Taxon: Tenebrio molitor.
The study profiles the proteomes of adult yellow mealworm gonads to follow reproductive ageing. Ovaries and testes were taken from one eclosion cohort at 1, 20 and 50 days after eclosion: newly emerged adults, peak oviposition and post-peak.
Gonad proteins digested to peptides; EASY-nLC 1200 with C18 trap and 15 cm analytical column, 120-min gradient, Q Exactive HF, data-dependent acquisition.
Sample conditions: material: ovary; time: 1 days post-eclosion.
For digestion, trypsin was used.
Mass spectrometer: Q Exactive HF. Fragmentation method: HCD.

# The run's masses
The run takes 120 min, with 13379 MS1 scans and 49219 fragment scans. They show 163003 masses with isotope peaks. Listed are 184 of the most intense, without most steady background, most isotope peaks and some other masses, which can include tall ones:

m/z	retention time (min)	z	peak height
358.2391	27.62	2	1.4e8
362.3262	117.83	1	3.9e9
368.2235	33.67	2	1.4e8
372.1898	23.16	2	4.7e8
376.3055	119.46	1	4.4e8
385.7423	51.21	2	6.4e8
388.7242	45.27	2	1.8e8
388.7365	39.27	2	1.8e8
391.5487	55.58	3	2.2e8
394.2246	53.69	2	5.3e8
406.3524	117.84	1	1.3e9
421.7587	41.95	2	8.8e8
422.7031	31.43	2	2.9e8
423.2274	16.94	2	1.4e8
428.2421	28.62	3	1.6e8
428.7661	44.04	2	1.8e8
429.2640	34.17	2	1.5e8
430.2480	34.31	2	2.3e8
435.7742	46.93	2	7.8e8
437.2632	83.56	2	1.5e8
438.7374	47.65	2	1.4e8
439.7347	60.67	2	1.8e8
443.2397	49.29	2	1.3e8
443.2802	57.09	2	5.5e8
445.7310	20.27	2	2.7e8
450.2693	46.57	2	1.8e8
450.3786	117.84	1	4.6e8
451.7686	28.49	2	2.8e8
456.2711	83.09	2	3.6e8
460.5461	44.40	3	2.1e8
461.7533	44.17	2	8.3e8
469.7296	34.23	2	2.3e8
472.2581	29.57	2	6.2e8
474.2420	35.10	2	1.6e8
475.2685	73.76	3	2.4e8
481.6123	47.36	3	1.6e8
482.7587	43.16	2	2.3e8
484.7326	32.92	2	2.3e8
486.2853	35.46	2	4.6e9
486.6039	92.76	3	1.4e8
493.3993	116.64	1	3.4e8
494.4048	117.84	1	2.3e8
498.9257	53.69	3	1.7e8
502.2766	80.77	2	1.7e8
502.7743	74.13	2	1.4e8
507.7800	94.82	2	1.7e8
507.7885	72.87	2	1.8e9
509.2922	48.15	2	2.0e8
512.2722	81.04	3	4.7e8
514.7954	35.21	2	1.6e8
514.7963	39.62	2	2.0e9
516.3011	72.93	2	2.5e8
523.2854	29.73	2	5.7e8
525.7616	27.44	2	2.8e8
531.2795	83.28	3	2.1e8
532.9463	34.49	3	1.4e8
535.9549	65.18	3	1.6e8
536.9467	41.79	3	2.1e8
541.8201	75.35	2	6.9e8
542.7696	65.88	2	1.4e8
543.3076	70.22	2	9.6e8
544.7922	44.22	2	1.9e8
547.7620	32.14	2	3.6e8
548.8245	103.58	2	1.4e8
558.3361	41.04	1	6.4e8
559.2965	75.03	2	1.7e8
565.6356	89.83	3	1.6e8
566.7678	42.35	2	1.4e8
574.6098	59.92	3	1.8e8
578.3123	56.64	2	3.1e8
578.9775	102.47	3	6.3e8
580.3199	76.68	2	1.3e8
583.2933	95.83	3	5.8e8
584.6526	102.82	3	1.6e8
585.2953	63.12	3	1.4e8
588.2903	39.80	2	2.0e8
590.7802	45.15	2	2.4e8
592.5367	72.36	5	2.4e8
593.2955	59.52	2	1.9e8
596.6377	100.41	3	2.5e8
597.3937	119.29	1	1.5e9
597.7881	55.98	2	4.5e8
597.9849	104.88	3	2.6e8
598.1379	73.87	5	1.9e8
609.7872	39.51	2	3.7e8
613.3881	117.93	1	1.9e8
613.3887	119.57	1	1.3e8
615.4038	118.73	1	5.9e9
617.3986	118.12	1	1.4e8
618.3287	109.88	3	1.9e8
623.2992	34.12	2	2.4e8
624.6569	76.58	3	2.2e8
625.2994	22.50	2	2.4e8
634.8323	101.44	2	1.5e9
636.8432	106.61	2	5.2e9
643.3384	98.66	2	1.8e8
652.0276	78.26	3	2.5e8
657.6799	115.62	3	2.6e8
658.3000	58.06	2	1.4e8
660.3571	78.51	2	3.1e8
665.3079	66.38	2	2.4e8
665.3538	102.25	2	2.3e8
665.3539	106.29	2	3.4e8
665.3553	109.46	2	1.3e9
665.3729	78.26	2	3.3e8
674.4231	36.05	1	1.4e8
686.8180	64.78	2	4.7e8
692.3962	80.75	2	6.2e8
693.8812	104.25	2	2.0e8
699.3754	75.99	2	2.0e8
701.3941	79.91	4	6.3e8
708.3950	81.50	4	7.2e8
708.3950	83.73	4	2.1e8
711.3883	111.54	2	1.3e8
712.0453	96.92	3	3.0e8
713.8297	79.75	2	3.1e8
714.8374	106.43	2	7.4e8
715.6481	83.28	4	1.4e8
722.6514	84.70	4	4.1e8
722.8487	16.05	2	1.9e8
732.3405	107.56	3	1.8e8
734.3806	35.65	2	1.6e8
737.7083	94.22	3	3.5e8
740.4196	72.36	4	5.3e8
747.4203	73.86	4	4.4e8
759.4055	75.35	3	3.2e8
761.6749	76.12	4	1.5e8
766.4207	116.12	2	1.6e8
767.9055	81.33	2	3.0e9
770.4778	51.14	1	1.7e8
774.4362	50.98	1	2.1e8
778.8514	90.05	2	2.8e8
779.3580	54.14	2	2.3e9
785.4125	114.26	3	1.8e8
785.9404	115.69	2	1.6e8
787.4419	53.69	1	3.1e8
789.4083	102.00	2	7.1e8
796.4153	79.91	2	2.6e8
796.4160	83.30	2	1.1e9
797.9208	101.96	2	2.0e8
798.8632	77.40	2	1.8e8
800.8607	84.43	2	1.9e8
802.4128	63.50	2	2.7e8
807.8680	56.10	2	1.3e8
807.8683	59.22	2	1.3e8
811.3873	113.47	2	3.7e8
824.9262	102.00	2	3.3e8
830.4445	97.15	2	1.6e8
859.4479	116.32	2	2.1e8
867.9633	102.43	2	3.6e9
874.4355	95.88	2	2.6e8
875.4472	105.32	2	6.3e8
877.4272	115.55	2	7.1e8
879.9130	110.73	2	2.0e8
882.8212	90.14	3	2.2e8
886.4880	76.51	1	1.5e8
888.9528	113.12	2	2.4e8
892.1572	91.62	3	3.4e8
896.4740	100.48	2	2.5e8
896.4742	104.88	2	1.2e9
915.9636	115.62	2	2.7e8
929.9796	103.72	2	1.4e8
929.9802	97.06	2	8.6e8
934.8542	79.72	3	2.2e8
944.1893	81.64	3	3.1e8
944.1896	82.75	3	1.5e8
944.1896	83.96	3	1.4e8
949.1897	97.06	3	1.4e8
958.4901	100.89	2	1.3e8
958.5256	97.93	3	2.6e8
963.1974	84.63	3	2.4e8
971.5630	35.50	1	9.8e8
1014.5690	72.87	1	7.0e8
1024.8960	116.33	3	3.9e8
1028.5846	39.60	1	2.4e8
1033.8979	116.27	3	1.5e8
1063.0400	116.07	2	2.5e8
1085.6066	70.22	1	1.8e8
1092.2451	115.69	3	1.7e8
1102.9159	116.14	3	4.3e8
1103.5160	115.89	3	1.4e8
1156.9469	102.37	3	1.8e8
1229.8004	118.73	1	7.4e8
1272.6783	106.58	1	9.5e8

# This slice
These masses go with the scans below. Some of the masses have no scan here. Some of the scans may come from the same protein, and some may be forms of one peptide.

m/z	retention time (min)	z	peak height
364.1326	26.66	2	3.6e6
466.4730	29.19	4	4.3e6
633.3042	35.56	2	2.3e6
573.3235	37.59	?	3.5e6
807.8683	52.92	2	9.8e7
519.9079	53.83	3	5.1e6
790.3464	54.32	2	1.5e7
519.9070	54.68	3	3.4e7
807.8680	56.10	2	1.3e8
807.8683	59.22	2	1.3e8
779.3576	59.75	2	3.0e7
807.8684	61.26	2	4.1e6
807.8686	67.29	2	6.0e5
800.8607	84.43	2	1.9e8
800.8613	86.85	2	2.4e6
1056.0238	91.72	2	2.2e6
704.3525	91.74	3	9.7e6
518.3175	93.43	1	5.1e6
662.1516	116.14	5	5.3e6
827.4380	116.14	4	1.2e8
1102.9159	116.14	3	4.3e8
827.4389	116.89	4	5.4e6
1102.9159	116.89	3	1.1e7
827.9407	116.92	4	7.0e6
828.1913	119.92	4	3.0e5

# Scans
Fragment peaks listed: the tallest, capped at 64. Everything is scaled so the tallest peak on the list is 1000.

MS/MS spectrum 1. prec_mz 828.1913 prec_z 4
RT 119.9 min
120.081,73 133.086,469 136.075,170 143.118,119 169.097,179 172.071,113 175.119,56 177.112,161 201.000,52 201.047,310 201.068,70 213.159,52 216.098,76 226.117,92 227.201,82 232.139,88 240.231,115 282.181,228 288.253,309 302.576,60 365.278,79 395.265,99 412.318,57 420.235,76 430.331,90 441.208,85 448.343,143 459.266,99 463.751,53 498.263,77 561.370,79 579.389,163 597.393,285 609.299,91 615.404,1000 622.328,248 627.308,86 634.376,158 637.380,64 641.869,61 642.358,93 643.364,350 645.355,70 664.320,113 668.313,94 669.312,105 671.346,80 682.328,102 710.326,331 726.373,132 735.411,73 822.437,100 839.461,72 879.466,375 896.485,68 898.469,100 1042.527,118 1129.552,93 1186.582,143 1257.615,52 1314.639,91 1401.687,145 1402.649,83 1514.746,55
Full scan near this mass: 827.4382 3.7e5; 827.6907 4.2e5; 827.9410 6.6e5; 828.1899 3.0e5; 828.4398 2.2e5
Fragment assignments: y1 at 175.119, y2 at 232.139, y4 at 459.266, y5 at 622.328, y6 at 735.411, y7 at 822.437, y8 at 879.466, y9 at 1042.527, y10 at 1129.552, y11 at 1186.582, y12 at 1257.615, y13 at 1314.639, y15 at 1514.746, y18²⁺ at 898.469, b9 at 896.485, a2 at 143.118, int SGA at 216.098, int IPA at 282.181, int IPAI at 395.265, int PQSQ at 441.208, int PQSQSV at 627.308, imm Y at 136.075
Putative IDs: {"GIPQSQSVVLSSSQIPAILSGAGSYGSLYNLGR via the M+3 peak": "98%"}
Protein: 56 kDa early-staged encapsulation-inducing protein (enp-2, Q9Y1W6)

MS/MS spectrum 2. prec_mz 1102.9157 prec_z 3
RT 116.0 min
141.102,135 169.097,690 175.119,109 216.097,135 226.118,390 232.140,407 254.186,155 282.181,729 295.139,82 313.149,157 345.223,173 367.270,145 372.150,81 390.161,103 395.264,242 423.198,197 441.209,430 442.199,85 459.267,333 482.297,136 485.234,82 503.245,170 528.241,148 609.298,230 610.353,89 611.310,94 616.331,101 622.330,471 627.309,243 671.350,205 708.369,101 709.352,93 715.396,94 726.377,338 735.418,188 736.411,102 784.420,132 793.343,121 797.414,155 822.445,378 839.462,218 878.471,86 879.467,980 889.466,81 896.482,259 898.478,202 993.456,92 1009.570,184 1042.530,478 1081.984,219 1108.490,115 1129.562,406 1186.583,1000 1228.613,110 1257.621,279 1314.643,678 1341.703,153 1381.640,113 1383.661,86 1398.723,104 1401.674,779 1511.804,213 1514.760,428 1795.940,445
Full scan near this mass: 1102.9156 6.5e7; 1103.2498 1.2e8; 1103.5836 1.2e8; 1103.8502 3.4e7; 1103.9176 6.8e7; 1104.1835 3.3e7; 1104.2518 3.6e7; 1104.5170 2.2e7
Fragment assignments: y1 at 175.119, y2 at 232.140, y3 at 345.223, y4 at 459.267, y5 at 622.330, y6 at 735.418, y7 at 822.445, y8 at 879.467, y9 at 1042.530, y10 at 1129.562, y11 at 1186.583, y12 at 1257.621, y13 at 1314.643, y14 at 1401.674, y15 at 1514.760, y18 at 1795.940, y18²⁺ at 898.478, b6 at 611.310, b8 at 797.414, b9 at 896.482, b10 at 1009.570, b14 at 1398.723, b15 at 1511.804, y14-H2O at 1383.661, y18-H2O²⁺ at 889.466, b9-H2O at 878.471, int PA-CO at 141.102, int PA at 169.097, int QS at 216.097, int PQ at 226.118, int IPA at 282.181, int PQS-H2O at 295.139, int PQS at 313.149, int SSSQ at 390.161, int IPAI at 395.264, int PQSQ at 441.209, int PAILS at 482.297, int PQSQS at 528.241, int PQSQSV at 627.309
Putative IDs: {"GIPQSQSVVLSSSQIPAILSGAGSYGSLYNLGR": "99%"}
Protein: 56 kDa early-staged encapsulation-inducing protein (enp-2, Q9Y1W6)

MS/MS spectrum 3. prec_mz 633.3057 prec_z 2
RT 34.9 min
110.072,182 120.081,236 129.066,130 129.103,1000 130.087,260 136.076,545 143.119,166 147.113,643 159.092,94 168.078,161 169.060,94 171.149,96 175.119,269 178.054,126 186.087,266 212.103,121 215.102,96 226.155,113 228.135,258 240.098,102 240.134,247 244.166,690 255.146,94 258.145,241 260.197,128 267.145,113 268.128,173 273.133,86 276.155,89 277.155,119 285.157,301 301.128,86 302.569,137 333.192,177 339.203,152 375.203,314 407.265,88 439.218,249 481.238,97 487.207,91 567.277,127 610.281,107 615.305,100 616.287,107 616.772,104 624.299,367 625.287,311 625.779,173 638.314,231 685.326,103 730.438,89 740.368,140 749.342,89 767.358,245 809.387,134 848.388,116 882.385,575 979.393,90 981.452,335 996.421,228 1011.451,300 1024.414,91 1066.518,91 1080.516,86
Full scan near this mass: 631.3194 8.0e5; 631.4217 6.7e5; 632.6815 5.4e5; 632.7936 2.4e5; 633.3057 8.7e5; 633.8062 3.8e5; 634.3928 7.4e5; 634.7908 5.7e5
Fragment assignments: y1 at 147.113, y2 at 276.155, y3 at 439.218, y4 at 567.277, y5 at 638.314, y6 at 767.358, y7 at 882.385, y8 at 981.452, y9 at 1080.516, b2 at 186.087, b3 at 285.157, y1-H2O at 129.103, y1-NH3 at 130.087, y2-H2O at 258.145, y6-H2O at 749.342, b2-H2O at 168.078, b2-NH3 at 169.060, b3-H2O at 267.145, b3-NH3 at 268.128, b5-H2O at 481.238, b6-H2O at 610.281, p-H2O²⁺ at 624.299, int VD at 215.102, imm Y at 136.076
Putative IDs: {"QGVVDEAQYEK": "99%"}
Protein: 56 kDa early-staged encapsulation-inducing protein (enp-2, Q9Y1W6)

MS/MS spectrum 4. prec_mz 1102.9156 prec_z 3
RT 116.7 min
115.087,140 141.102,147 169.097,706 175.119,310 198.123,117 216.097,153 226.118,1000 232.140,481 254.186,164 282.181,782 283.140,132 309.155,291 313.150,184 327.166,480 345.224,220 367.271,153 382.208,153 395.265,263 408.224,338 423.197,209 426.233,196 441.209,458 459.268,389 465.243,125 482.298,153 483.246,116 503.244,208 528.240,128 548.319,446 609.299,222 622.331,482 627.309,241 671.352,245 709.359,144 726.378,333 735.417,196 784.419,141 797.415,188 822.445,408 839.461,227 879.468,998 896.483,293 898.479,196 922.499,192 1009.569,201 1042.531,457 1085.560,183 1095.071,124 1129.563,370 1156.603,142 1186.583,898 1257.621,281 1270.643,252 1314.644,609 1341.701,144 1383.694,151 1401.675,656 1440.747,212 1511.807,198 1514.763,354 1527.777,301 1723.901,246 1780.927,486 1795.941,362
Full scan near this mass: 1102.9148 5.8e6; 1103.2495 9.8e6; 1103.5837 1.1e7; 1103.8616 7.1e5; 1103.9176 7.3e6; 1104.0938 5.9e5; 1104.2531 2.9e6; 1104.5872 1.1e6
The same precursor as scan 2. Shared peaks include that scan's y9, y10, y11, y12, y13, y14, y15 and y18.
Fragment assignments: y1 at 175.119, y2 at 232.140, y3 at 345.224, y4 at 459.268, y5 at 622.331, y6 at 735.417, y7 at 822.445, y8 at 879.468, y9 at 1042.531, y10 at 1129.563, y11 at 1186.583, y12 at 1257.621, y13 at 1314.644, y14 at 1401.675, y15 at 1514.763, y18 at 1795.941, b8 at 797.415, b9 at 896.483, b10 at 1009.569, b15 at 1511.807, b5-H2O at 465.243, int PA-CO at 141.102, int PA at 169.097, int PQ-CO at 198.123, int QS at 216.097, int PQ at 226.118, int IPA at 282.181, int PQS at 313.150, int IPAI at 395.265, int IPQS at 426.233, int PQSQ at 441.209, int PAILS at 482.298, int PQSQS at 528.240, int PQSQSV at 627.309
Putative IDs: {"GIPQSQSVVLSSSQIPAILSGAGSYGSLYNLGR": "99%"}
Protein: 56 kDa early-staged encapsulation-inducing protein (enp-2, Q9Y1W6)

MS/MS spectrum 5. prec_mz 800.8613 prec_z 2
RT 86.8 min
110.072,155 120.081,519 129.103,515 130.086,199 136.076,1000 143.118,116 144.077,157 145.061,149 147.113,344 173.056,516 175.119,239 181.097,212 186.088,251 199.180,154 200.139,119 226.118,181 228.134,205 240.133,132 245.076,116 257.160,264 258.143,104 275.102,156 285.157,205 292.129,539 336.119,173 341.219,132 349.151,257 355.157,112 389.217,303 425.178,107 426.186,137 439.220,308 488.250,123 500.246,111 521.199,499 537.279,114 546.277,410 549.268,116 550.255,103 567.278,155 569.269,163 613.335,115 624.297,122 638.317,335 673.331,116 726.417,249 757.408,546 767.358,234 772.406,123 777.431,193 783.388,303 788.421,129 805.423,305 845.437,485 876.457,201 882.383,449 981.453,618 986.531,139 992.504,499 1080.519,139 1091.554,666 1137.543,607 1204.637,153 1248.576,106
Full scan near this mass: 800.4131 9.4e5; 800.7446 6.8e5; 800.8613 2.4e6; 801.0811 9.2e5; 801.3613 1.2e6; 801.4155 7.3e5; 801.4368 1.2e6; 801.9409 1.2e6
Compared with scan 3, the neutral mass is about 335.11 Da heavier. Shared peaks include scan 3's y1, y3, y4, y5, y6, y7, y8 and y9. Moved by the same mass: that scan's b2 to 521.199 (b4 here).
Fragment assignments: y1 at 147.113, y3 at 439.220, y4 at 567.278, y5 at 638.317, y6 at 767.358, y7 at 882.383, y8 at 981.453, y9 at 1080.519, y10 at 1137.543, y10²⁺ at 569.269, b1 at 173.056, b2 at 336.119, b4 at 521.199, y1-H2O at 129.103, y1-NH3 at 130.086, y2-H2O at 258.143, y4-H2O at 549.268, y4-NH3 at 550.255, y11-NH3 at 1248.576, y11-H2O²⁺ at 624.297, a1 at 145.061, int QGV at 285.157, int YQG at 349.151, imm Y at 136.076
Putative IDs: {"[Carbamyl]-EYQGVVDEAQYEK": "90%"}
Protein: 56 kDa early-staged encapsulation-inducing protein (enp-2, Q9Y1W6)

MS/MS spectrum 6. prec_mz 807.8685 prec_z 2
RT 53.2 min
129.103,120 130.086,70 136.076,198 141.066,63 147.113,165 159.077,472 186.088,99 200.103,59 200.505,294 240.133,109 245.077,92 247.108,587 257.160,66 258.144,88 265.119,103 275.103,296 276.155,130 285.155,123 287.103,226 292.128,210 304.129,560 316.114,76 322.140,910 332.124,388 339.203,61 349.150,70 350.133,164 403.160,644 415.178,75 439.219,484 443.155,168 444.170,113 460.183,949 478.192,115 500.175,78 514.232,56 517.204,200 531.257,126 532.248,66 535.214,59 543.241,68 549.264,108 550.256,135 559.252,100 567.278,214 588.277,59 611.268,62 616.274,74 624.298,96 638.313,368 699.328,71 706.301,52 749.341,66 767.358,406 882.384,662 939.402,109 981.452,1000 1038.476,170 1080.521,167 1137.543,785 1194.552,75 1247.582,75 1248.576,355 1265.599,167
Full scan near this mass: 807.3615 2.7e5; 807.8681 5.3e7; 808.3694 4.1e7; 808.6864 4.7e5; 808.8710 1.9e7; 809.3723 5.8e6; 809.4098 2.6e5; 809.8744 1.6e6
Compared with scan 5, this peptide measures about 14.01 Da heavier. Shared peaks include that scan's y3, y4, y5, y6, y7, y8, y9 and y10. Shifted by that mass: that scan's b2 to 350.133, b4 to 535.214.
Fragment assignments: y1 at 147.113, y2 at 276.155, y3 at 439.219, y4 at 567.278, y5 at 638.313, y6 at 767.358, y7 at 882.384, y8 at 981.452, y9 at 1080.521, y10 at 1137.543, y11 at 1265.599, b2 at 350.133, b3 at 478.192, b4 at 535.214, y1-H2O at 129.103, y1-NH3 at 130.086, y2-H2O at 258.144, y4-H2O at 549.264, y4-NH3 at 550.256, y6-H2O at 749.341, y9-NH3²⁺ at 532.248, y11-H2O at 1247.582, y11-NH3 at 1248.576, y11-H2O²⁺ at 624.298, b2-H2O at 332.124, b3-H2O at 460.183, b4-H2O at 517.204, b5-H2O at 616.274, a1 at 159.077, a2 at 322.140, int QG at 186.088, int AQ at 200.103, int DE at 245.077, int QGV at 285.155, int YQ at 292.128, int DEA at 316.114, int YQG at 349.150, int DEAQ at 444.170, imm Y at 136.076
Putative IDs: {"E[Carbamidomethyl]YQGVVDEAQYEK": "55%", "[Carbamidomethyl]-EYQGVVDEAQYEK": "10%", "other": "35%"}
Too few site-determining ions to place the modification firmly.
Protein: 56 kDa early-staged encapsulation-inducing protein (enp-2, Q9Y1W6), if the peptide is right

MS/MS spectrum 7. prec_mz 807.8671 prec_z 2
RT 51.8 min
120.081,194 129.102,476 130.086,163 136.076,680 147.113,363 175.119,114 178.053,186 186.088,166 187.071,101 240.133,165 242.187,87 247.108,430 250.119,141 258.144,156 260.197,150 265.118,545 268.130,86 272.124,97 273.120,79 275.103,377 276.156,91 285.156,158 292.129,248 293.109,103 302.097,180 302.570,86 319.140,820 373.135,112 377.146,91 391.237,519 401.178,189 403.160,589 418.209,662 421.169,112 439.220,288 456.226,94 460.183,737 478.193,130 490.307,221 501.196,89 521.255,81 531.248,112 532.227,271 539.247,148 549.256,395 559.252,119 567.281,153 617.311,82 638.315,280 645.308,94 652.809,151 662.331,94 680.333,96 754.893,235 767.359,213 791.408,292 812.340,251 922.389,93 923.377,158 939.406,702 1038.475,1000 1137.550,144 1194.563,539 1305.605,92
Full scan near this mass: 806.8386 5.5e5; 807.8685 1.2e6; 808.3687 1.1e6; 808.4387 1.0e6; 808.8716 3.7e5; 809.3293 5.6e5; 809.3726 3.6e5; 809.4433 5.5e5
Compared with scan 5, this peptide measures about 14.01 Da heavier. The peaks in common include that scan's y1, y3, y4, y5 and y6.
Fragment assignments: y1 at 147.113, y2 at 276.156, y3 at 439.220, y4 at 567.281, y5 at 638.315, y6 at 767.359, y7 at 939.406, y8 at 1038.475, y9 at 1137.550, y10 at 1194.563, b3 at 421.169, b4 at 478.193, y1-H2O at 129.102, y1-NH3 at 130.086, y2-H2O at 258.144, y7-NH3 at 922.389, y11-NH3 at 1305.605, y11-H2O²⁺ at 652.809, b2-H2O at 275.103, b3-H2O at 403.160, b4-H2O at 460.183, b5-H2O at 559.252, a2 at 265.118, int QG at 186.088, int VD[Carbamidomethyl] at 272.124, int QGV at 285.156, int YQ at 292.129, int D[Carbamidomethyl]E at 302.097, int D[Carbamidomethyl]EA at 373.135, int D[Carbamidomethyl]EAQ at 501.196, imm Y at 136.076
Putative IDs: {"EYQGVVD[Carbamidomethyl]EAQYEK": "70%", "other": "30%"}
Protein: 56 kDa early-staged encapsulation-inducing protein (enp-2, Q9Y1W6), if the peptide is right

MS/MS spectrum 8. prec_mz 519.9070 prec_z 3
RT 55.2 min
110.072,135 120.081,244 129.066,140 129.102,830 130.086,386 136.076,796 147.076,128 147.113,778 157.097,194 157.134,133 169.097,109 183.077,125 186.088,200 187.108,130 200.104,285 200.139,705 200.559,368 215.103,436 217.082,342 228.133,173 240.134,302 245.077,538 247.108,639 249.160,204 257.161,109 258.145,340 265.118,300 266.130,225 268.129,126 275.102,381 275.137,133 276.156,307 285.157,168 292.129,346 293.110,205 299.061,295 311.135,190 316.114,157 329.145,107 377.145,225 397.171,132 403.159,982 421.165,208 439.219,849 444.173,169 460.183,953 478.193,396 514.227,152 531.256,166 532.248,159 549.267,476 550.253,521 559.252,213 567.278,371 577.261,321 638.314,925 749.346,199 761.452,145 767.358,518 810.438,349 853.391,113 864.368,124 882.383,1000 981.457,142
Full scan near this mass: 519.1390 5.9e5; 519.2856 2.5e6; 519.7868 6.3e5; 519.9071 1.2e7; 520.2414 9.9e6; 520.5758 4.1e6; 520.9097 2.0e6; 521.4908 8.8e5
Relative to scan 5, the neutral mass is about 43.01 Da lighter. The peaks in common include that scan's y1, y3, y4, y5, y6, y7 and y8. Moved by the same mass: scan 5's b2 to 293.110, b4 to 478.193.
Fragment assignments: y1 at 147.113, y2 at 276.156, y3 at 439.219, y4 at 567.278, y5 at 638.314, y6 at 767.358, y7 at 882.383, y8 at 981.457, b2 at 293.110, b4 at 478.193, b5 at 577.261, y1-H2O at 129.102, y1-NH3 at 130.086, y2-H2O at 258.145, y4-H2O at 549.267, y4-NH3 at 550.253, y4-H2O²⁺ at 275.137, y6-H2O at 749.346, y7-H2O at 864.368, y9-NH3²⁺ at 532.248, b2-H2O at 275.102, b3-H2O at 403.159, b4-H2O at 460.183, b5-H2O at 559.252, a2 at 265.118, p-NH3³⁺ at 514.227, int GV at 157.097, int QG at 186.088, int VD-CO at 187.108, int AQ at 200.104, int VD at 215.103, int DE-CO at 217.082, int DE at 245.077, int QGV at 285.157, int YQ at 292.129, int EAQ-H2O at 311.135, int DEA at 316.114, int EAQ at 329.145, int DEAQ at 444.173, imm Y at 136.076
Putative IDs: {"EYQGVVDEAQYEK": "99%"}
Protein: 56 kDa early-staged encapsulation-inducing protein (enp-2, Q9Y1W6)

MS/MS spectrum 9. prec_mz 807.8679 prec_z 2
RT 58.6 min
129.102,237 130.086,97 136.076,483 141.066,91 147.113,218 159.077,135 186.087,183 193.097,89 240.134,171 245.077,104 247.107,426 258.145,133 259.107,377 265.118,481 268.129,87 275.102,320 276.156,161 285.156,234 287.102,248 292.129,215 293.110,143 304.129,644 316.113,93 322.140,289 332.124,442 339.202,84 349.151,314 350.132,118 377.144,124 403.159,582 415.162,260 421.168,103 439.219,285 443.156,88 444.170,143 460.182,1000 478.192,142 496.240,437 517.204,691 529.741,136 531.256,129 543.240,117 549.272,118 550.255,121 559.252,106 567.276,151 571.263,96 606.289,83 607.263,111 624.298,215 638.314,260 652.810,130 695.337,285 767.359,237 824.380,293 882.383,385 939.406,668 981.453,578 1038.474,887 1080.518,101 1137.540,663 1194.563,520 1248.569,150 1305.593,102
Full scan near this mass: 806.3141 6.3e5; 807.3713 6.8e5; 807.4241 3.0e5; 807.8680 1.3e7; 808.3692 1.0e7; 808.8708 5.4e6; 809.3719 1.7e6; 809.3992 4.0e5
Fragment assignments: y1 at 147.113, y2 at 276.156, y3 at 439.219, y4 at 567.276, y5 at 638.314, y6 at 824.380, y7 at 939.406, y8 at 1038.474, y9 at 1137.540, y10 at 1194.563, b2 at 293.110, b3 at 421.168, b4 at 478.192, y1-H2O at 129.102, y1-NH3 at 130.086, y2-H2O at 258.145, y4-H2O at 549.272, y4-NH3 at 550.255, y11-NH3 at 1305.593, y11-H2O²⁺ at 652.810, b2-H2O at 275.102, b3-H2O at 403.159, b4-H2O at 460.182, b5-H2O at 559.252, a2 at 265.118, int QG at 186.087, int QGV at 285.156, int YQ at 292.129, int YQG at 349.151, imm Y at 136.076
Putative IDs: {"EYQGVVDE[Carbamidomethyl]AQYEK": "30%", "EYQGVVD[Carbamidomethyl]EAQYEK": "25%", "other": "45%"}
Too few site-determining ions to place the modification firmly.
Protein: 56 kDa early-staged encapsulation-inducing protein (enp-2, Q9Y1W6), if the peptide is right

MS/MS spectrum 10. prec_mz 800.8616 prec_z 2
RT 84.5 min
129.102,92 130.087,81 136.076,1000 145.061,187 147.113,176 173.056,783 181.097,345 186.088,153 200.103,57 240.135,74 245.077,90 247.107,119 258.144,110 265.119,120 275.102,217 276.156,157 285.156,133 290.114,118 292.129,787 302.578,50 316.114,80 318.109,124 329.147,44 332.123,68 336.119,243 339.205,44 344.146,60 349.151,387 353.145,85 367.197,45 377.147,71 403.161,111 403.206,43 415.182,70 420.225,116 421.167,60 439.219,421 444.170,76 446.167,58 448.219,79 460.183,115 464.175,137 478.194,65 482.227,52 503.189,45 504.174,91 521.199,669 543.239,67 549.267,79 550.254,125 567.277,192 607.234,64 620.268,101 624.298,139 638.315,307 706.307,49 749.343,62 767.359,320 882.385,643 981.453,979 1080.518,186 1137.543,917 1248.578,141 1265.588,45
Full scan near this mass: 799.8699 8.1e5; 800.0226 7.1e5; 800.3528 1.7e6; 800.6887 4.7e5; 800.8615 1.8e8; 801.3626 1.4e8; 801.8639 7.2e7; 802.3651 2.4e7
The same precursor as scan 5, but 2 min earlier. Recurring here: scan 5's y3, y4, y5, y6, y7, y8, y9 and y10.
Fragment assignments: y1 at 147.113, y2 at 276.156, y3 at 439.219, y4 at 567.277, y5 at 638.315, y6 at 767.359, y7 at 882.385, y8 at 981.453, y9 at 1080.518, y10 at 1137.543, b1 at 173.056, b2 at 336.119, b3 at 464.175, b4 at 521.199, b5 at 620.268, y1-H2O at 129.102, y1-NH3 at 130.087, y2-H2O at 258.144, y4-H2O at 549.267, y4-NH3 at 550.254, y6-H2O at 749.343, y8-H2O²⁺ at 482.227, y11-NH3 at 1248.578, y11-H2O²⁺ at 624.298, b2-H2O at 318.109, b3-H2O at 446.167, b4-H2O at 503.189, b4-NH3 at 504.174, a1 at 145.061, int QG at 186.088, int AQ at 200.103, int DE at 245.077, int QGV at 285.156, int YQ at 292.129, int DEA at 316.114, int EAQ at 329.147, int VDE at 344.146, int YQG at 349.151, int VDEA at 415.182, int DEAQ at 444.170, int YQGV at 448.219, imm Y at 136.076
Putative IDs: {"[Carbamyl]-EYQGVVDEAQYEK": "90%"}
Protein: 56 kDa early-staged encapsulation-inducing protein (enp-2, Q9Y1W6)

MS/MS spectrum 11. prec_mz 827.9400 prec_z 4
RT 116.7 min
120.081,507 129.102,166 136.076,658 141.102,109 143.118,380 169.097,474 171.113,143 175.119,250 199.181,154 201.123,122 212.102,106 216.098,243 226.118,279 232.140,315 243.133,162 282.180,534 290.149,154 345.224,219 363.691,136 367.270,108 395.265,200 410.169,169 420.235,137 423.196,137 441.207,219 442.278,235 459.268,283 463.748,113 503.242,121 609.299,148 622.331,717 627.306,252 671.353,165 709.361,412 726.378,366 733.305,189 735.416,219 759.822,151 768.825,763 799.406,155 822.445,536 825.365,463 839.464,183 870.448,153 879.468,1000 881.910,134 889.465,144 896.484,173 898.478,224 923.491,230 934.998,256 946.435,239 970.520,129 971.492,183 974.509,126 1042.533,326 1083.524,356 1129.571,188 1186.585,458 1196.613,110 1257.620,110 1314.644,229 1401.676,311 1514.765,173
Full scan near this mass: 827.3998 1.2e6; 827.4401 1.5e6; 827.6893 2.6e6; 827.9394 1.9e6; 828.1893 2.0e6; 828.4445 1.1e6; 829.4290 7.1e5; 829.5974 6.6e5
Fragment assignments: y1 at 175.119, y2 at 232.140, y3 at 345.224, y4 at 459.268, y5 at 622.331, y6 at 735.416, y7 at 822.445, y8 at 879.468, y9 at 1042.533, y10 at 1129.571, y11 at 1186.585, y12 at 1257.620, y13 at 1314.644, y14 at 1401.676, y15 at 1514.765, y18²⁺ at 898.478, b2 at 171.113, b9 at 896.484, y18-H2O²⁺ at 889.465, a2 at 143.118, int PA-CO at 141.102, int PA at 169.097, int LS at 201.123, int QS at 216.098, int PQ at 226.118, int IPA at 282.180, int IPAI at 395.265, int PQSQ at 441.207, int PQSQSV at 627.306, imm Y at 136.076
Putative IDs: {"GIPQSQSVVLSSSQIPAILSGAGSYGSLYNLGR via the M+2 peak": "98%"}
Protein: 56 kDa early-staged encapsulation-inducing protein (enp-2, Q9Y1W6)

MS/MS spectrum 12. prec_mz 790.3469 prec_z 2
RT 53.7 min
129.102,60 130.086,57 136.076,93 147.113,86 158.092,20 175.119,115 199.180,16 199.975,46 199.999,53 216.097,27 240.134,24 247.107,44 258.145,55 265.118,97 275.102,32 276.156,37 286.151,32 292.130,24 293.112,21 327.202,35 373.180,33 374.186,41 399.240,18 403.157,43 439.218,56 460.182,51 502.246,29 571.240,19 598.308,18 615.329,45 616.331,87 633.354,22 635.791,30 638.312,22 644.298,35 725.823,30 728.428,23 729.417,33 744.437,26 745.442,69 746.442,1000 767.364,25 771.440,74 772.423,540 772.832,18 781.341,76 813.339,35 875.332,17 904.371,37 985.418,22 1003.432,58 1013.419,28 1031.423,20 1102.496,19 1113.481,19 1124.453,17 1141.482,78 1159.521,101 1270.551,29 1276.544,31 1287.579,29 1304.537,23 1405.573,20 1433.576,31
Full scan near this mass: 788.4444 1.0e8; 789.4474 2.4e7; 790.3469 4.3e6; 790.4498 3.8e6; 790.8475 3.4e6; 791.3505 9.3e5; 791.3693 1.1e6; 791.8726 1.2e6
Against scan 8, the neutral mass is about 21.98 Da heavier. The peaks in common include scan 8's b2, y1, y2, y3, y5 and y6. Moved by the same mass: scan 8's y7 to 904.371, y8 to 1003.432.
Fragment assignments: y1 at 147.113, y2 at 276.156, y3 at 439.218, y5 at 638.312, y6 at 767.364, y7 at 904.371, y8 at 1003.432, y9 at 1102.496, y10 at 1159.521, y11 at 1287.579, y11²⁺ at 644.298, y12²⁺ at 725.823, b2 at 293.112, b7 at 813.339, b9 at 1013.419, b10 at 1141.482, b11 at 1304.537, b12 at 1433.576, y1-H2O at 129.102, y1-NH3 at 130.086, y2-H2O at 258.145, y8-H2O at 985.418, y11-NH3 at 1270.551, b2-H2O at 275.102, b3-H2O at 403.157, b4-H2O at 460.182, b10-NH3 at 1124.453, a2 at 265.118, a10 at 1113.481, a11 at 1276.544, p-H2O²⁺ at 781.341, imm Y at 136.076
Putative IDs: {"EYQGVVDEAQYEK and a sodium ion in place of a proton (+21.982 Da), position not fixed by the fragments": "90%"}
Protein: 56 kDa early-staged encapsulation-inducing protein (enp-2, Q9Y1W6)

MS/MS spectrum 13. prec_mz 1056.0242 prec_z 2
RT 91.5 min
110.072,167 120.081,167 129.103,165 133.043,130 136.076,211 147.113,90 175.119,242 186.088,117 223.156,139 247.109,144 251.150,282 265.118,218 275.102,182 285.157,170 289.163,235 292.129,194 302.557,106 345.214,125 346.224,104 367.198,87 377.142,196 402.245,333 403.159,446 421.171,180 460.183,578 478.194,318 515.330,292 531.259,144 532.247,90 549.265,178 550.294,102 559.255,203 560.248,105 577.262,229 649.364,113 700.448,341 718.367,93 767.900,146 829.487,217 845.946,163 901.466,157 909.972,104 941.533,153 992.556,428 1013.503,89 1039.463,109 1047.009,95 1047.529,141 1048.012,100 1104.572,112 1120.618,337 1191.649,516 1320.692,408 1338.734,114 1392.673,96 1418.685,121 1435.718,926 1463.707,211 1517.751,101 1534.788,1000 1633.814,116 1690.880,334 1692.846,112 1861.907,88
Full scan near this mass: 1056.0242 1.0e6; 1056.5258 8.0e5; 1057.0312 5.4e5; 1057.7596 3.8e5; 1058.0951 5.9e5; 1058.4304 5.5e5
Against scan 8, the neutral mass is about 553.33 Da heavier. The peaks in common include scan 8's b4 and b5. Moved by the same mass: scan 8's y1 to 700.448 (y5 here), y2 to 829.487 (y6 here), y3 to 992.556 (y7 here), y4 to 1120.618 (y8 here), y5 to 1191.649 (y9 here).
Fragment assignments: y1 at 175.119, y2 at 289.163, y3 at 402.245, y4 at 515.330, y5 at 700.448, y6 at 829.487, y7 at 992.556, y8 at 1120.618, y9 at 1191.649, y10 at 1320.692, y11 at 1435.718, y11²⁺ at 718.367, y12 at 1534.788, y12²⁺ at 767.900, y14 at 1690.880, y14²⁺ at 845.946, y15²⁺ at 909.972, b3 at 421.171, b4 at 478.194, b5 at 577.262, y11-NH3 at 1418.685, y12-NH3 at 1517.751, y15-NH3²⁺ at 901.466, b2-H2O at 275.102, b3-H2O at 403.159, b4-H2O at 460.183, b5-H2O at 559.255, a2 at 265.118, a5 at 549.265, int QG at 186.088, int QGV at 285.157, int YQ at 292.129, imm Y at 136.076
Putative IDs: {"EYQGVVDEAQYEK[Carbamidomethyl]LLNR": "85%", "other": "15%"}
Protein: 56 kDa early-staged encapsulation-inducing protein (enp-2, Q9Y1W6)

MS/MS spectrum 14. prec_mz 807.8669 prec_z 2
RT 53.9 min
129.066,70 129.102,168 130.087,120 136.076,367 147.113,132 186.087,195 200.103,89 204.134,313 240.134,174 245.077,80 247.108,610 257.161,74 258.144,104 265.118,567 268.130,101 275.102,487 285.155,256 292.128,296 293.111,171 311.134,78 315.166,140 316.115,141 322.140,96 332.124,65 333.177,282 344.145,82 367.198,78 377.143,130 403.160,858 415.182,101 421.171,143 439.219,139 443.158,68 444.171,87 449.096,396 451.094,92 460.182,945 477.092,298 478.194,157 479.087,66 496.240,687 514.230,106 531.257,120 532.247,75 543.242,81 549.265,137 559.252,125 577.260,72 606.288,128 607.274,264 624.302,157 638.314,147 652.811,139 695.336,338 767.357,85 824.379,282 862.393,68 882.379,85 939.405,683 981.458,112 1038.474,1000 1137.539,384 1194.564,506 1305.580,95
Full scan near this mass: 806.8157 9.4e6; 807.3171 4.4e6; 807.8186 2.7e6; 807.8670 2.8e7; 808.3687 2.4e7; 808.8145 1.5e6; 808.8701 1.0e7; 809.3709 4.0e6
Relative to scan 8, the neutral mass is about 57.02 Da heavier. The peaks in common include scan 8's b2, b4, b5 and y1. Shifted by that mass: scan 8's y2 to 333.177, y3 to 496.240, y4 to 624.302, y5 to 695.336, y6 to 824.379.
Fragment assignments: y1 at 147.113, y2 at 333.177, y3 at 496.240, y4 at 624.302, y5 at 695.336, y6 at 824.379, y7 at 939.405, y8 at 1038.474, y9 at 1137.539, y10 at 1194.564, b2 at 293.111, b3 at 421.171, b4 at 478.194, b5 at 577.260, y1-H2O at 129.102, y1-NH3 at 130.087, y2-H2O at 315.166, y4-H2O at 606.288, y4-NH3 at 607.274, y11-H2O²⁺ at 652.811, b2-H2O at 275.102, b3-H2O at 403.160, b4-H2O at 460.182, b5-H2O at 559.252, a2 at 265.118, a5 at 549.265, int QG at 186.087, int AQ at 200.103, int DE at 245.077, int QGV at 285.155, int YQ at 292.128, int DEA at 316.115, int VDE at 344.145, int VDEA at 415.182, int DEAQ at 444.171, imm Y at 136.076
Putative IDs: {"EYQGVVDEAQYE[Carbamidomethyl]K": "75%", "other": "25%"}
Protein: 56 kDa early-staged encapsulation-inducing protein (enp-2, Q9Y1W6), if the peptide is right

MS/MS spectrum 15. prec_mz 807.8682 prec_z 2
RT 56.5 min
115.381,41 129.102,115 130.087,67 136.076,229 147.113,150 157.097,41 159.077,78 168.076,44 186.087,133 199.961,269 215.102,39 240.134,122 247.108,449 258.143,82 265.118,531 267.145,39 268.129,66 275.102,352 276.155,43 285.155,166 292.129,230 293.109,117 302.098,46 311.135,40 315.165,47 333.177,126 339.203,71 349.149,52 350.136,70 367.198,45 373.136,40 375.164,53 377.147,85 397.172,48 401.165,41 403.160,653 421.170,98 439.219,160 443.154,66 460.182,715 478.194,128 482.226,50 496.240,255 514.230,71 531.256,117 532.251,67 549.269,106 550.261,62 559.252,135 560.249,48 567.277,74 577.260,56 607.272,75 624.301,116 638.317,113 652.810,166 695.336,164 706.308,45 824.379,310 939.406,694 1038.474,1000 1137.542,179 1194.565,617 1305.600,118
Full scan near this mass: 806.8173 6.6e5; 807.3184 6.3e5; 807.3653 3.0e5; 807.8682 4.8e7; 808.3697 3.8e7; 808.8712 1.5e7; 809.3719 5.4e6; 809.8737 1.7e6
Relative to scan 8, this peptide measures about 57.02 Da heavier. Shared peaks include that scan's b4, b5 and y1. Shifted by that mass: that scan's y2 to 333.177, y3 to 496.240, y4 to 624.301, y5 to 695.336, y6 to 824.379.
Fragment assignments: y1 at 147.113, y2 at 333.177, y3 at 496.240, y4 at 624.301, y5 at 695.336, y6 at 824.379, y7 at 939.406, y8 at 1038.474, y9 at 1137.542, y10 at 1194.565, b3 at 421.170, b4 at 478.194, b5 at 577.260, y1-H2O at 129.102, y1-NH3 at 130.087, y2-H2O at 315.165, y4-NH3 at 607.272, y11-NH3 at 1305.600, y11-H2O²⁺ at 652.810, b2-H2O at 275.102, b3-H2O at 403.160, b4-H2O at 460.182, b5-H2O at 559.252, a2 at 265.118, a5 at 549.269, int GV at 157.097, int QG at 186.087, int VD at 215.102, int QGV at 285.155, int YQ at 292.129, int YQG at 349.149, int YE[Carbamidomethyl] at 350.136, imm Y at 136.076
Putative IDs: {"EYQGVVDEAQYE[Carbamidomethyl]K": "70%", "other": "30%"}
Protein: 56 kDa early-staged encapsulation-inducing protein (enp-2, Q9Y1W6), if the peptide is right

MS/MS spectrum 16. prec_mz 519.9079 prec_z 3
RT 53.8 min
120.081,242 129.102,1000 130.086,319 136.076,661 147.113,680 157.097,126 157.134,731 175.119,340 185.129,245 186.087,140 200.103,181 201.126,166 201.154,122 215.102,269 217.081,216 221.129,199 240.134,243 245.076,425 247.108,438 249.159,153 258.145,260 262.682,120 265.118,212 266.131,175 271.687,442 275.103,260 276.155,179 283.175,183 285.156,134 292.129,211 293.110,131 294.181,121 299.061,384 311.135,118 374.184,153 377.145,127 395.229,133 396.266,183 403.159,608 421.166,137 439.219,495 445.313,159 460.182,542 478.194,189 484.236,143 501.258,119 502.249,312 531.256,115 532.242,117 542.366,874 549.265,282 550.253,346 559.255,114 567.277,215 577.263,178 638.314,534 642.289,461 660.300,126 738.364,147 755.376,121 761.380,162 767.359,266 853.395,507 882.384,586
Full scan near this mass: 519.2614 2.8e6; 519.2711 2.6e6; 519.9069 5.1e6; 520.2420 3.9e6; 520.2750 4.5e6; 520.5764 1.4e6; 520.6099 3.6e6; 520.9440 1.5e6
Same precursor as scan 8. Shared peaks include scan 8's b5, y1, y2, y3, y4, y5, y6 and y7.
Fragment assignments: y1 at 147.113, y2 at 276.155, y3 at 439.219, y4 at 567.277, y5 at 638.314, y6 at 767.359, y7 at 882.384, b2 at 293.110, b3 at 421.166, b4 at 478.194, b5 at 577.263, y1-H2O at 129.102, y1-NH3 at 130.086, y2-H2O at 258.145, y4-H2O at 549.265, y4-NH3 at 550.253, b2-H2O at 275.103, b3-H2O at 403.159, b4-H2O at 460.182, b5-H2O at 559.255, a2 at 265.118, int GV at 157.097, int QG at 186.087, int AQ at 200.103, int VD at 215.102, int DE-CO at 217.081, int DE at 245.076, int QGV at 285.156, int YQ at 292.129, imm Y at 136.076
Putative IDs: {"EYQGVVDEAQYEK": "99%"}
Protein: 56 kDa early-staged encapsulation-inducing protein (enp-2, Q9Y1W6)

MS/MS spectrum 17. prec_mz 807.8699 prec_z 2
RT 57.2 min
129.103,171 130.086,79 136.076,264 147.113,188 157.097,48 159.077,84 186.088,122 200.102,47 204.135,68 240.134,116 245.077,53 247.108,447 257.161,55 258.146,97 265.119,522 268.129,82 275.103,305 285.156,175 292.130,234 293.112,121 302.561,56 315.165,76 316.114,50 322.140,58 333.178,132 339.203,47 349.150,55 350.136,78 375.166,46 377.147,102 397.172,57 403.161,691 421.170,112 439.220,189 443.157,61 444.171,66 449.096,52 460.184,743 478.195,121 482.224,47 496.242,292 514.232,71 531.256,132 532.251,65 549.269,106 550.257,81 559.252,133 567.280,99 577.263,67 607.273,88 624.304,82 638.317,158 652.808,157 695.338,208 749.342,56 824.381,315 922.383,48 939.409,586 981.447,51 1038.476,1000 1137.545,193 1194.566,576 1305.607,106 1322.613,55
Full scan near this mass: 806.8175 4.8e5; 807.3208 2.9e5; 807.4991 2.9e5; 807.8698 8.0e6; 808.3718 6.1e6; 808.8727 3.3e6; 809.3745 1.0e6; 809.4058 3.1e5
Relative to scan 16, this peptide measures about 57.02 Da heavier. Recurring here: scan 16's b2, b3, b4, b5 and y1. Shifted by that mass: that scan's y2 to 333.178, y3 to 496.242, y4 to 624.304, y5 to 695.338, y6 to 824.381.
Fragment assignments: y1 at 147.113, y2 at 333.178, y3 at 496.242, y4 at 624.304, y5 at 695.338, y6 at 824.381, y7 at 939.409, y8 at 1038.476, y9 at 1137.545, y10 at 1194.566, b2 at 293.112, b3 at 421.170, b4 at 478.195, b5 at 577.263, y1-H2O at 129.103, y1-NH3 at 130.086, y2-H2O at 315.165, y4-NH3 at 607.273, y7-NH3 at 922.383, y11-NH3 at 1305.607, y11-H2O²⁺ at 652.808, b2-H2O at 275.103, b3-H2O at 403.161, b4-H2O at 460.184, b5-H2O at 559.252, a2 at 265.119, a5 at 549.269, int GV at 157.097, int QG at 186.088, int AQ at 200.102, int DE at 245.077, int QGV at 285.156, int YQ at 292.130, int DEA at 316.114, int YE[Carbamidomethyl]-CO at 322.140, int YQG at 349.150, int YE[Carbamidomethyl] at 350.136, int DEAQ at 444.171, imm Y at 136.076
Putative IDs: {"EYQGVVDEAQYE[Carbamidomethyl]K": "65%", "EYQGVVDE[Carbamidomethyl]AQYEK": "10%", "other": "25%"}
Too few site-determining ions to place the modification firmly.
Protein: 56 kDa early-staged encapsulation-inducing protein (enp-2, Q9Y1W6), if the peptide is right

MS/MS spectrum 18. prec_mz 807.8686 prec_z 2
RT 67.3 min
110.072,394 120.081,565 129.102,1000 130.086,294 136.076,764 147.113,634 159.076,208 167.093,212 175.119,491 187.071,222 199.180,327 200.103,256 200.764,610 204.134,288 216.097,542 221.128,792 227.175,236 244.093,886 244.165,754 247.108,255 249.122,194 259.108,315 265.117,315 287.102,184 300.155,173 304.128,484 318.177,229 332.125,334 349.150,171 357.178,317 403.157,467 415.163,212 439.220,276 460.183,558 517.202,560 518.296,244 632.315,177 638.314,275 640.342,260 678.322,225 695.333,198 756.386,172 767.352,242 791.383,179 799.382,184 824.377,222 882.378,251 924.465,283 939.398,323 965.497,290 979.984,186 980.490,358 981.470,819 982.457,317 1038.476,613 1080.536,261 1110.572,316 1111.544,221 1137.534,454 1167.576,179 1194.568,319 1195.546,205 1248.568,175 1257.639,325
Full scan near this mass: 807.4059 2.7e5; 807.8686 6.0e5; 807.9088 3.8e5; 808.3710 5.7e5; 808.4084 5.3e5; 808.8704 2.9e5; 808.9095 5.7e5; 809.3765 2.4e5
Relative to scan 16, this peptide measures about 57.02 Da heavier. Shared peaks include scan 16's y1, y3, y5, y6 and y7.
Fragment assignments: y1 at 147.113, y3 at 439.220, y5 at 638.314, y6 at 767.352, y7 at 882.378, y8 at 981.470, y9 at 1080.536, y10 at 1137.534, y1-H2O at 129.102, y1-NH3 at 130.086, y11-NH3 at 1248.568, b2-H2O at 332.125, b3-H2O at 460.183, b4-H2O at 517.202, a1 at 159.076, int YQG at 349.150, imm Y at 136.076
Putative IDs: {"E[Carbamidomethyl]YQGVVDEAQYEK": "55%", "[Carbamidomethyl]-EYQGVVDEAQYEK": "10%", "other": "35%"}
Too few site-determining ions to place the modification firmly.
Protein: 56 kDa early-staged encapsulation-inducing protein (enp-2, Q9Y1W6), if the peptide is right

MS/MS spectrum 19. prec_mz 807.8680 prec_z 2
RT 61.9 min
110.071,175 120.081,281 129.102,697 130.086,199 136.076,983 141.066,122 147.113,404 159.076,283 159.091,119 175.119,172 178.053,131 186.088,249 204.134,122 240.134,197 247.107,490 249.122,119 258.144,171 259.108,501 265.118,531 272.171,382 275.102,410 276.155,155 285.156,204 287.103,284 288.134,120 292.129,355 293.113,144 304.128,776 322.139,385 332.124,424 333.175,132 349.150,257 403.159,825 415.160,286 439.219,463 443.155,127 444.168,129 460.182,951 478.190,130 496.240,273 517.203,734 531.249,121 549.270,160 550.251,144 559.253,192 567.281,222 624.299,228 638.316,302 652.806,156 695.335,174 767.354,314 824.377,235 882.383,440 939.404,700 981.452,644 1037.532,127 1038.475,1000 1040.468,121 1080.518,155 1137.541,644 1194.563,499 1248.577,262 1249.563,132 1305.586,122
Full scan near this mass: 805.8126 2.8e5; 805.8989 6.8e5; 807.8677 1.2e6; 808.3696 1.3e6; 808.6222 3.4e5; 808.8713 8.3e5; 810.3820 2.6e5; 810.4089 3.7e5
Fragment assignments: y1 at 147.113, y2 at 276.155, y3 at 439.219, y4 at 567.281, y5 at 638.316, y6 at 824.377, y7 at 939.404, y8 at 1038.475, y9 at 1137.541, y10 at 1194.563, b2 at 293.113, b4 at 478.190, y1-H2O at 129.102, y1-NH3 at 130.086, y2-H2O at 258.144, y4-H2O at 549.270, y4-NH3 at 550.251, y11-NH3 at 1305.586, y11-H2O²⁺ at 652.806, b2-H2O at 275.102, b3-H2O at 403.159, b4-H2O at 460.182, b5-H2O at 559.253, a2 at 265.118, int QG at 186.088, int QGV at 285.156, int YQ at 292.129, int YQG at 349.150, imm Y at 136.076
Putative IDs: {"EYQGVVDE[Carbamidomethyl]AQYEK": "45%", "EYQGVVD[Carbamidomethyl]EAQYEK": "25%", "other": "30%"}
Too few site-determining ions to place the modification firmly.
Protein: 56 kDa early-staged encapsulation-inducing protein (enp-2, Q9Y1W6), if the peptide is right

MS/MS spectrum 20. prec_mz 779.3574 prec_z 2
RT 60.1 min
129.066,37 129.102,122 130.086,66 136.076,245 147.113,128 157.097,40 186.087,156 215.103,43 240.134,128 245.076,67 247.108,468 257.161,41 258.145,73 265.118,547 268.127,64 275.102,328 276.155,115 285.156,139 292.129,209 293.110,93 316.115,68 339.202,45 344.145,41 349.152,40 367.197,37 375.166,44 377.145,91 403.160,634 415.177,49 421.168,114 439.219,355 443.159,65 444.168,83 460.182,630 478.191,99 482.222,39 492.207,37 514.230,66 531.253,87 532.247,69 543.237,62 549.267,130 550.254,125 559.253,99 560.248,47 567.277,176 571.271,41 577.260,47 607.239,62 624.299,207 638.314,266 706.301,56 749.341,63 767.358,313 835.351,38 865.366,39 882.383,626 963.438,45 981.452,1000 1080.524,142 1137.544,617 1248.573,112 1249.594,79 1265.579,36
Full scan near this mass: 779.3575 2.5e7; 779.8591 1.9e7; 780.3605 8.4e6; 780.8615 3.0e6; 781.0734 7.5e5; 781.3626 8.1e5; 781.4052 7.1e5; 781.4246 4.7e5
Same neutral mass as scan 8, at another charge, but 5 min later. Recurring here: that scan's y1, y2, y3, y4, y5, y6, y7 and y8.
Fragment assignments: y1 at 147.113, y2 at 276.155, y3 at 439.219, y4 at 567.277, y5 at 638.314, y6 at 767.358, y7 at 882.383, y8 at 981.452, y9 at 1080.524, y10 at 1137.544, b2 at 293.110, b3 at 421.168, b4 at 478.191, b5 at 577.260, y1-H2O at 129.102, y1-NH3 at 130.086, y2-H2O at 258.145, y4-H2O at 549.267, y4-NH3 at 550.254, y6-H2O at 749.341, y7-NH3 at 865.366, y8-H2O at 963.438, y8-H2O²⁺ at 482.222, y9-NH3²⁺ at 532.247, y11-NH3 at 1248.573, y11-H2O²⁺ at 624.299, b2-H2O at 275.102, b3-H2O at 403.160, b4-H2O at 460.182, b5-H2O at 559.253, a2 at 265.118, int GV at 157.097, int QG at 186.087, int VD at 215.103, int DE at 245.076, int QGV at 285.156, int YQ at 292.129, int DEA at 316.115, int VDE at 344.145, int YQG at 349.152, int EAQY at 492.207, imm Y at 136.076
Putative IDs: {"EYQGVVDEAQYEK": "99%"}
Protein: 56 kDa early-staged encapsulation-inducing protein (enp-2, Q9Y1W6)

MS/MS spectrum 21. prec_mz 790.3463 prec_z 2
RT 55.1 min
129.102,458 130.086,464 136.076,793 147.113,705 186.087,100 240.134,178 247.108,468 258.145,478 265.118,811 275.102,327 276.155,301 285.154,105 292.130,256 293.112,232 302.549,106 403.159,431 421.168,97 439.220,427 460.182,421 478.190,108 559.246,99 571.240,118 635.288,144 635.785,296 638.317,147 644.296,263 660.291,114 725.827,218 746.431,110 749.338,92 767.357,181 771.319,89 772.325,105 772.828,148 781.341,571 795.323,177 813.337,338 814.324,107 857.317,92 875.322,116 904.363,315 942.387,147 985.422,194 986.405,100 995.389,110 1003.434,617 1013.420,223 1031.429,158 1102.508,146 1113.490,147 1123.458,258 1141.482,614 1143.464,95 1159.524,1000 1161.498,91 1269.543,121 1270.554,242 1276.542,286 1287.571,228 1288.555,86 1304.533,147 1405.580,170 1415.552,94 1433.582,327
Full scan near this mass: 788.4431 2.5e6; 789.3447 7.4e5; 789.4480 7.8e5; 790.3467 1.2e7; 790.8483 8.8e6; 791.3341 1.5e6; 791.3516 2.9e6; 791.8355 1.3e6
The same precursor as scan 12. The peaks in common include that scan's y6, y7, y8, y9, y10, y11, y11²⁺ and y12²⁺.
Fragment assignments: y1 at 147.113, y2 at 276.155, y3 at 439.220, y5 at 638.317, y6 at 767.357, y7 at 904.363, y8 at 1003.434, y9 at 1102.508, y10 at 1159.524, y11 at 1287.571, y11²⁺ at 644.296, y12²⁺ at 725.827, b2 at 293.112, b3 at 421.168, b4 at 478.190, b7 at 813.337, b8 at 942.387, b9 at 1013.420, b10 at 1141.482, b11 at 1304.533, b12 at 1433.582, y1-H2O at 129.102, y1-NH3 at 130.086, y2-H2O at 258.145, y6-H2O at 749.338, y8-H2O at 985.422, y8-NH3 at 986.405, y11-NH3 at 1270.554, y11-H2O²⁺ at 635.288, y11-NH3²⁺ at 635.785, b2-H2O at 275.102, b3-H2O at 403.159, b4-H2O at 460.182, b5-H2O at 559.246, b7-H2O at 795.323, b10-H2O at 1123.458, b12-H2O at 1415.552, a2 at 265.118, a11 at 1276.542, a12 at 1405.580, p-H2O²⁺ at 781.341, int QG at 186.087, int QGV at 285.154, int YQ at 292.130, imm Y at 136.076
Putative IDs: {"EYQGVVDEAQYEK, carrying a sodium ion in place of a proton (+21.982 Da) at an undetermined site": "90%"}
Protein: 56 kDa early-staged encapsulation-inducing protein (enp-2, Q9Y1W6)

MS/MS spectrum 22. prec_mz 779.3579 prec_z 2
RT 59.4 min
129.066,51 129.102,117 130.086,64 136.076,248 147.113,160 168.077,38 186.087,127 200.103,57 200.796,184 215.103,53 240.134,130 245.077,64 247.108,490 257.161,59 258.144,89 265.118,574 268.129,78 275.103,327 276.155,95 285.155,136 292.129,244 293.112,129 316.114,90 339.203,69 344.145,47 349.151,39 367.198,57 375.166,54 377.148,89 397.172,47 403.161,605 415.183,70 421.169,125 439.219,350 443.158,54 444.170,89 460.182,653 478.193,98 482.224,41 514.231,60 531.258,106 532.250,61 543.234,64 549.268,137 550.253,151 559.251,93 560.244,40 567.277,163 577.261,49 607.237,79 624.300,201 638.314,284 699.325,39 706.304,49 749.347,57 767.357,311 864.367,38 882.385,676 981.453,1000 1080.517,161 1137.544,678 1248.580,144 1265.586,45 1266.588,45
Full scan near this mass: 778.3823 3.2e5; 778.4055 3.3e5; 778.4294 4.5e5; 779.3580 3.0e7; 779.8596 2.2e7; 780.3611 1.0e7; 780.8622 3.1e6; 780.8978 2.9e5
The same neutral mass as scan 16, at another charge, but 6 min later. Recurring here: that scan's b5, y1, y2, y3, y4, y5, y6 and y7.
Fragment assignments: y1 at 147.113, y2 at 276.155, y3 at 439.219, y4 at 567.277, y5 at 638.314, y6 at 767.357, y7 at 882.385, y8 at 981.453, y9 at 1080.517, y10 at 1137.544, b2 at 293.112, b3 at 421.169, b4 at 478.193, b5 at 577.261, y1-H2O at 129.102, y1-NH3 at 130.086, y2-H2O at 258.144, y4-H2O at 549.268, y4-NH3 at 550.253, y6-H2O at 749.347, y7-H2O at 864.367, y8-H2O²⁺ at 482.224, y9-NH3²⁺ at 532.250, y11-NH3 at 1248.580, y11-H2O²⁺ at 624.300, b2-H2O at 275.103, b3-H2O at 403.161, b4-H2O at 460.182, b5-H2O at 559.251, a2 at 265.118, int QG at 186.087, int AQ at 200.103, int VD at 215.103, int DE at 245.077, int QGV at 285.155, int YQ at 292.129, int DEA at 316.114, int VDE at 344.145, int YQG at 349.151, int VDEA at 415.183, int DEAQ at 444.170, imm Y at 136.076
Putative IDs: {"EYQGVVDEAQYEK": "99%"}
Protein: 56 kDa early-staged encapsulation-inducing protein (enp-2, Q9Y1W6)

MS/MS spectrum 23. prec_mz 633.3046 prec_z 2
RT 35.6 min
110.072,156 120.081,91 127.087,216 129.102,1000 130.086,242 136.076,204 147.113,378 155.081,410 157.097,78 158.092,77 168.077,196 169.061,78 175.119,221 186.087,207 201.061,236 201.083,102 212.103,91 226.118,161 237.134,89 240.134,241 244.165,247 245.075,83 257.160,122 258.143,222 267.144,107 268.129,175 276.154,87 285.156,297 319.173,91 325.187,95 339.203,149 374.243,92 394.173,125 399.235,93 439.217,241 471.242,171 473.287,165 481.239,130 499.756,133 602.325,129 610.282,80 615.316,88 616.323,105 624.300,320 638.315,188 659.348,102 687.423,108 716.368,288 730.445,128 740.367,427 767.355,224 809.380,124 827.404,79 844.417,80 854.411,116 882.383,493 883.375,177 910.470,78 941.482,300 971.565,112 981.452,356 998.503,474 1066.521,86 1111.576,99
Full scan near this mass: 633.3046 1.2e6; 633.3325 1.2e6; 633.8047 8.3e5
The same precursor as scan 3. Recurring here: that scan's b3, y1, y2, y3, y5, y6, y7 and y8.
Fragment assignments: y1 at 147.113, y2 at 276.154, y3 at 439.217, y5 at 638.315, y6 at 767.355, y7 at 882.383, y8 at 981.452, b2 at 186.087, b3 at 285.156, y1-H2O at 129.102, y1-NH3 at 130.086, y2-H2O at 258.143, b2-H2O at 168.077, b2-NH3 at 169.061, b3-H2O at 267.144, b3-NH3 at 268.129, b5-H2O at 481.239, b6-H2O at 610.282, b8-H2O at 809.380, a2 at 158.092, a3 at 257.160, p-H2O²⁺ at 624.300, imm Y at 136.076
Putative IDs: {"QGVVDEAQYEK": "99%"}
Protein: 56 kDa early-staged encapsulation-inducing protein (enp-2, Q9Y1W6)

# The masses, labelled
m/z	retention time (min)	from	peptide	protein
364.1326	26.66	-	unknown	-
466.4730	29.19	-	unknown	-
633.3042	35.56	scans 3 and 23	QGVVDEAQYEK	enp-2
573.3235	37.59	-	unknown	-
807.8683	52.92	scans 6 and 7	EYQGVVD[Carbamidomethyl]EAQYEK (uncertain)	enp-2, if the peptide is right
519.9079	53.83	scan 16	EYQGVVDEAQYEK	enp-2
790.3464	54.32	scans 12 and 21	EYQGVVDEAQYEK + a sodium ion in place of a proton (+21.982 Da) (site open)	enp-2
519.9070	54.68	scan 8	EYQGVVDEAQYEK	enp-2
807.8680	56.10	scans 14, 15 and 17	EYQGVVDEAQYE[Carbamidomethyl]K (uncertain)	enp-2, if the peptide is right
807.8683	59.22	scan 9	EYQGVVDE[Carbamidomethyl]AQYEK (only a guess)	enp-2, if the peptide is right
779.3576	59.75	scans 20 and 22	EYQGVVDEAQYEK	enp-2
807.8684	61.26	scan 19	EYQGVVDE[Carbamidomethyl]AQYEK (only a guess)	enp-2, if the peptide is right
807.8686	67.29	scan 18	E[Carbamidomethyl]YQGVVDEAQYEK (uncertain)	enp-2, if the peptide is right
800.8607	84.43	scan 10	[Carbamyl]-EYQGVVDEAQYEK	enp-2
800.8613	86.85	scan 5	[Carbamyl]-EYQGVVDEAQYEK	enp-2
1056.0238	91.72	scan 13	EYQGVVDEAQYEK[Carbamidomethyl]LLNR	enp-2
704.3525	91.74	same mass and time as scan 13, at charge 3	EYQGVVDEAQYEK[Carbamidomethyl]LLNR	enp-2
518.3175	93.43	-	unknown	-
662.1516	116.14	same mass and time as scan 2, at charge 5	GIPQSQSVVLSSSQIPAILSGAGSYGSLYNLGR	enp-2
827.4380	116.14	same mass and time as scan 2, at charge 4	GIPQSQSVVLSSSQIPAILSGAGSYGSLYNLGR	enp-2
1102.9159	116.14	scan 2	GIPQSQSVVLSSSQIPAILSGAGSYGSLYNLGR	enp-2
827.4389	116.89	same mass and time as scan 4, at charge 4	GIPQSQSVVLSSSQIPAILSGAGSYGSLYNLGR	enp-2
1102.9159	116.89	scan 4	GIPQSQSVVLSSSQIPAILSGAGSYGSLYNLGR	enp-2
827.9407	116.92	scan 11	GIPQSQSVVLSSSQIPAILSGAGSYGSLYNLGR via the M+2 peak	enp-2
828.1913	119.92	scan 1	GIPQSQSVVLSSSQIPAILSGAGSYGSLYNLGR via the M+3 peak	enp-2

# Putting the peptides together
- Scans 1, 2, 3, 4, 5, 8, 10, 11, 12, 13, 16, 20, 21, 22 and 23: 4 peptides of 56 kDa early-staged encapsulation-inducing protein (enp-2, Q9Y1W6). These scans cover residues 119-135 and 266-298 of its 579 residues. Scans 6, 7, 9, 14, 15, 17, 18 and 19 may belong here too.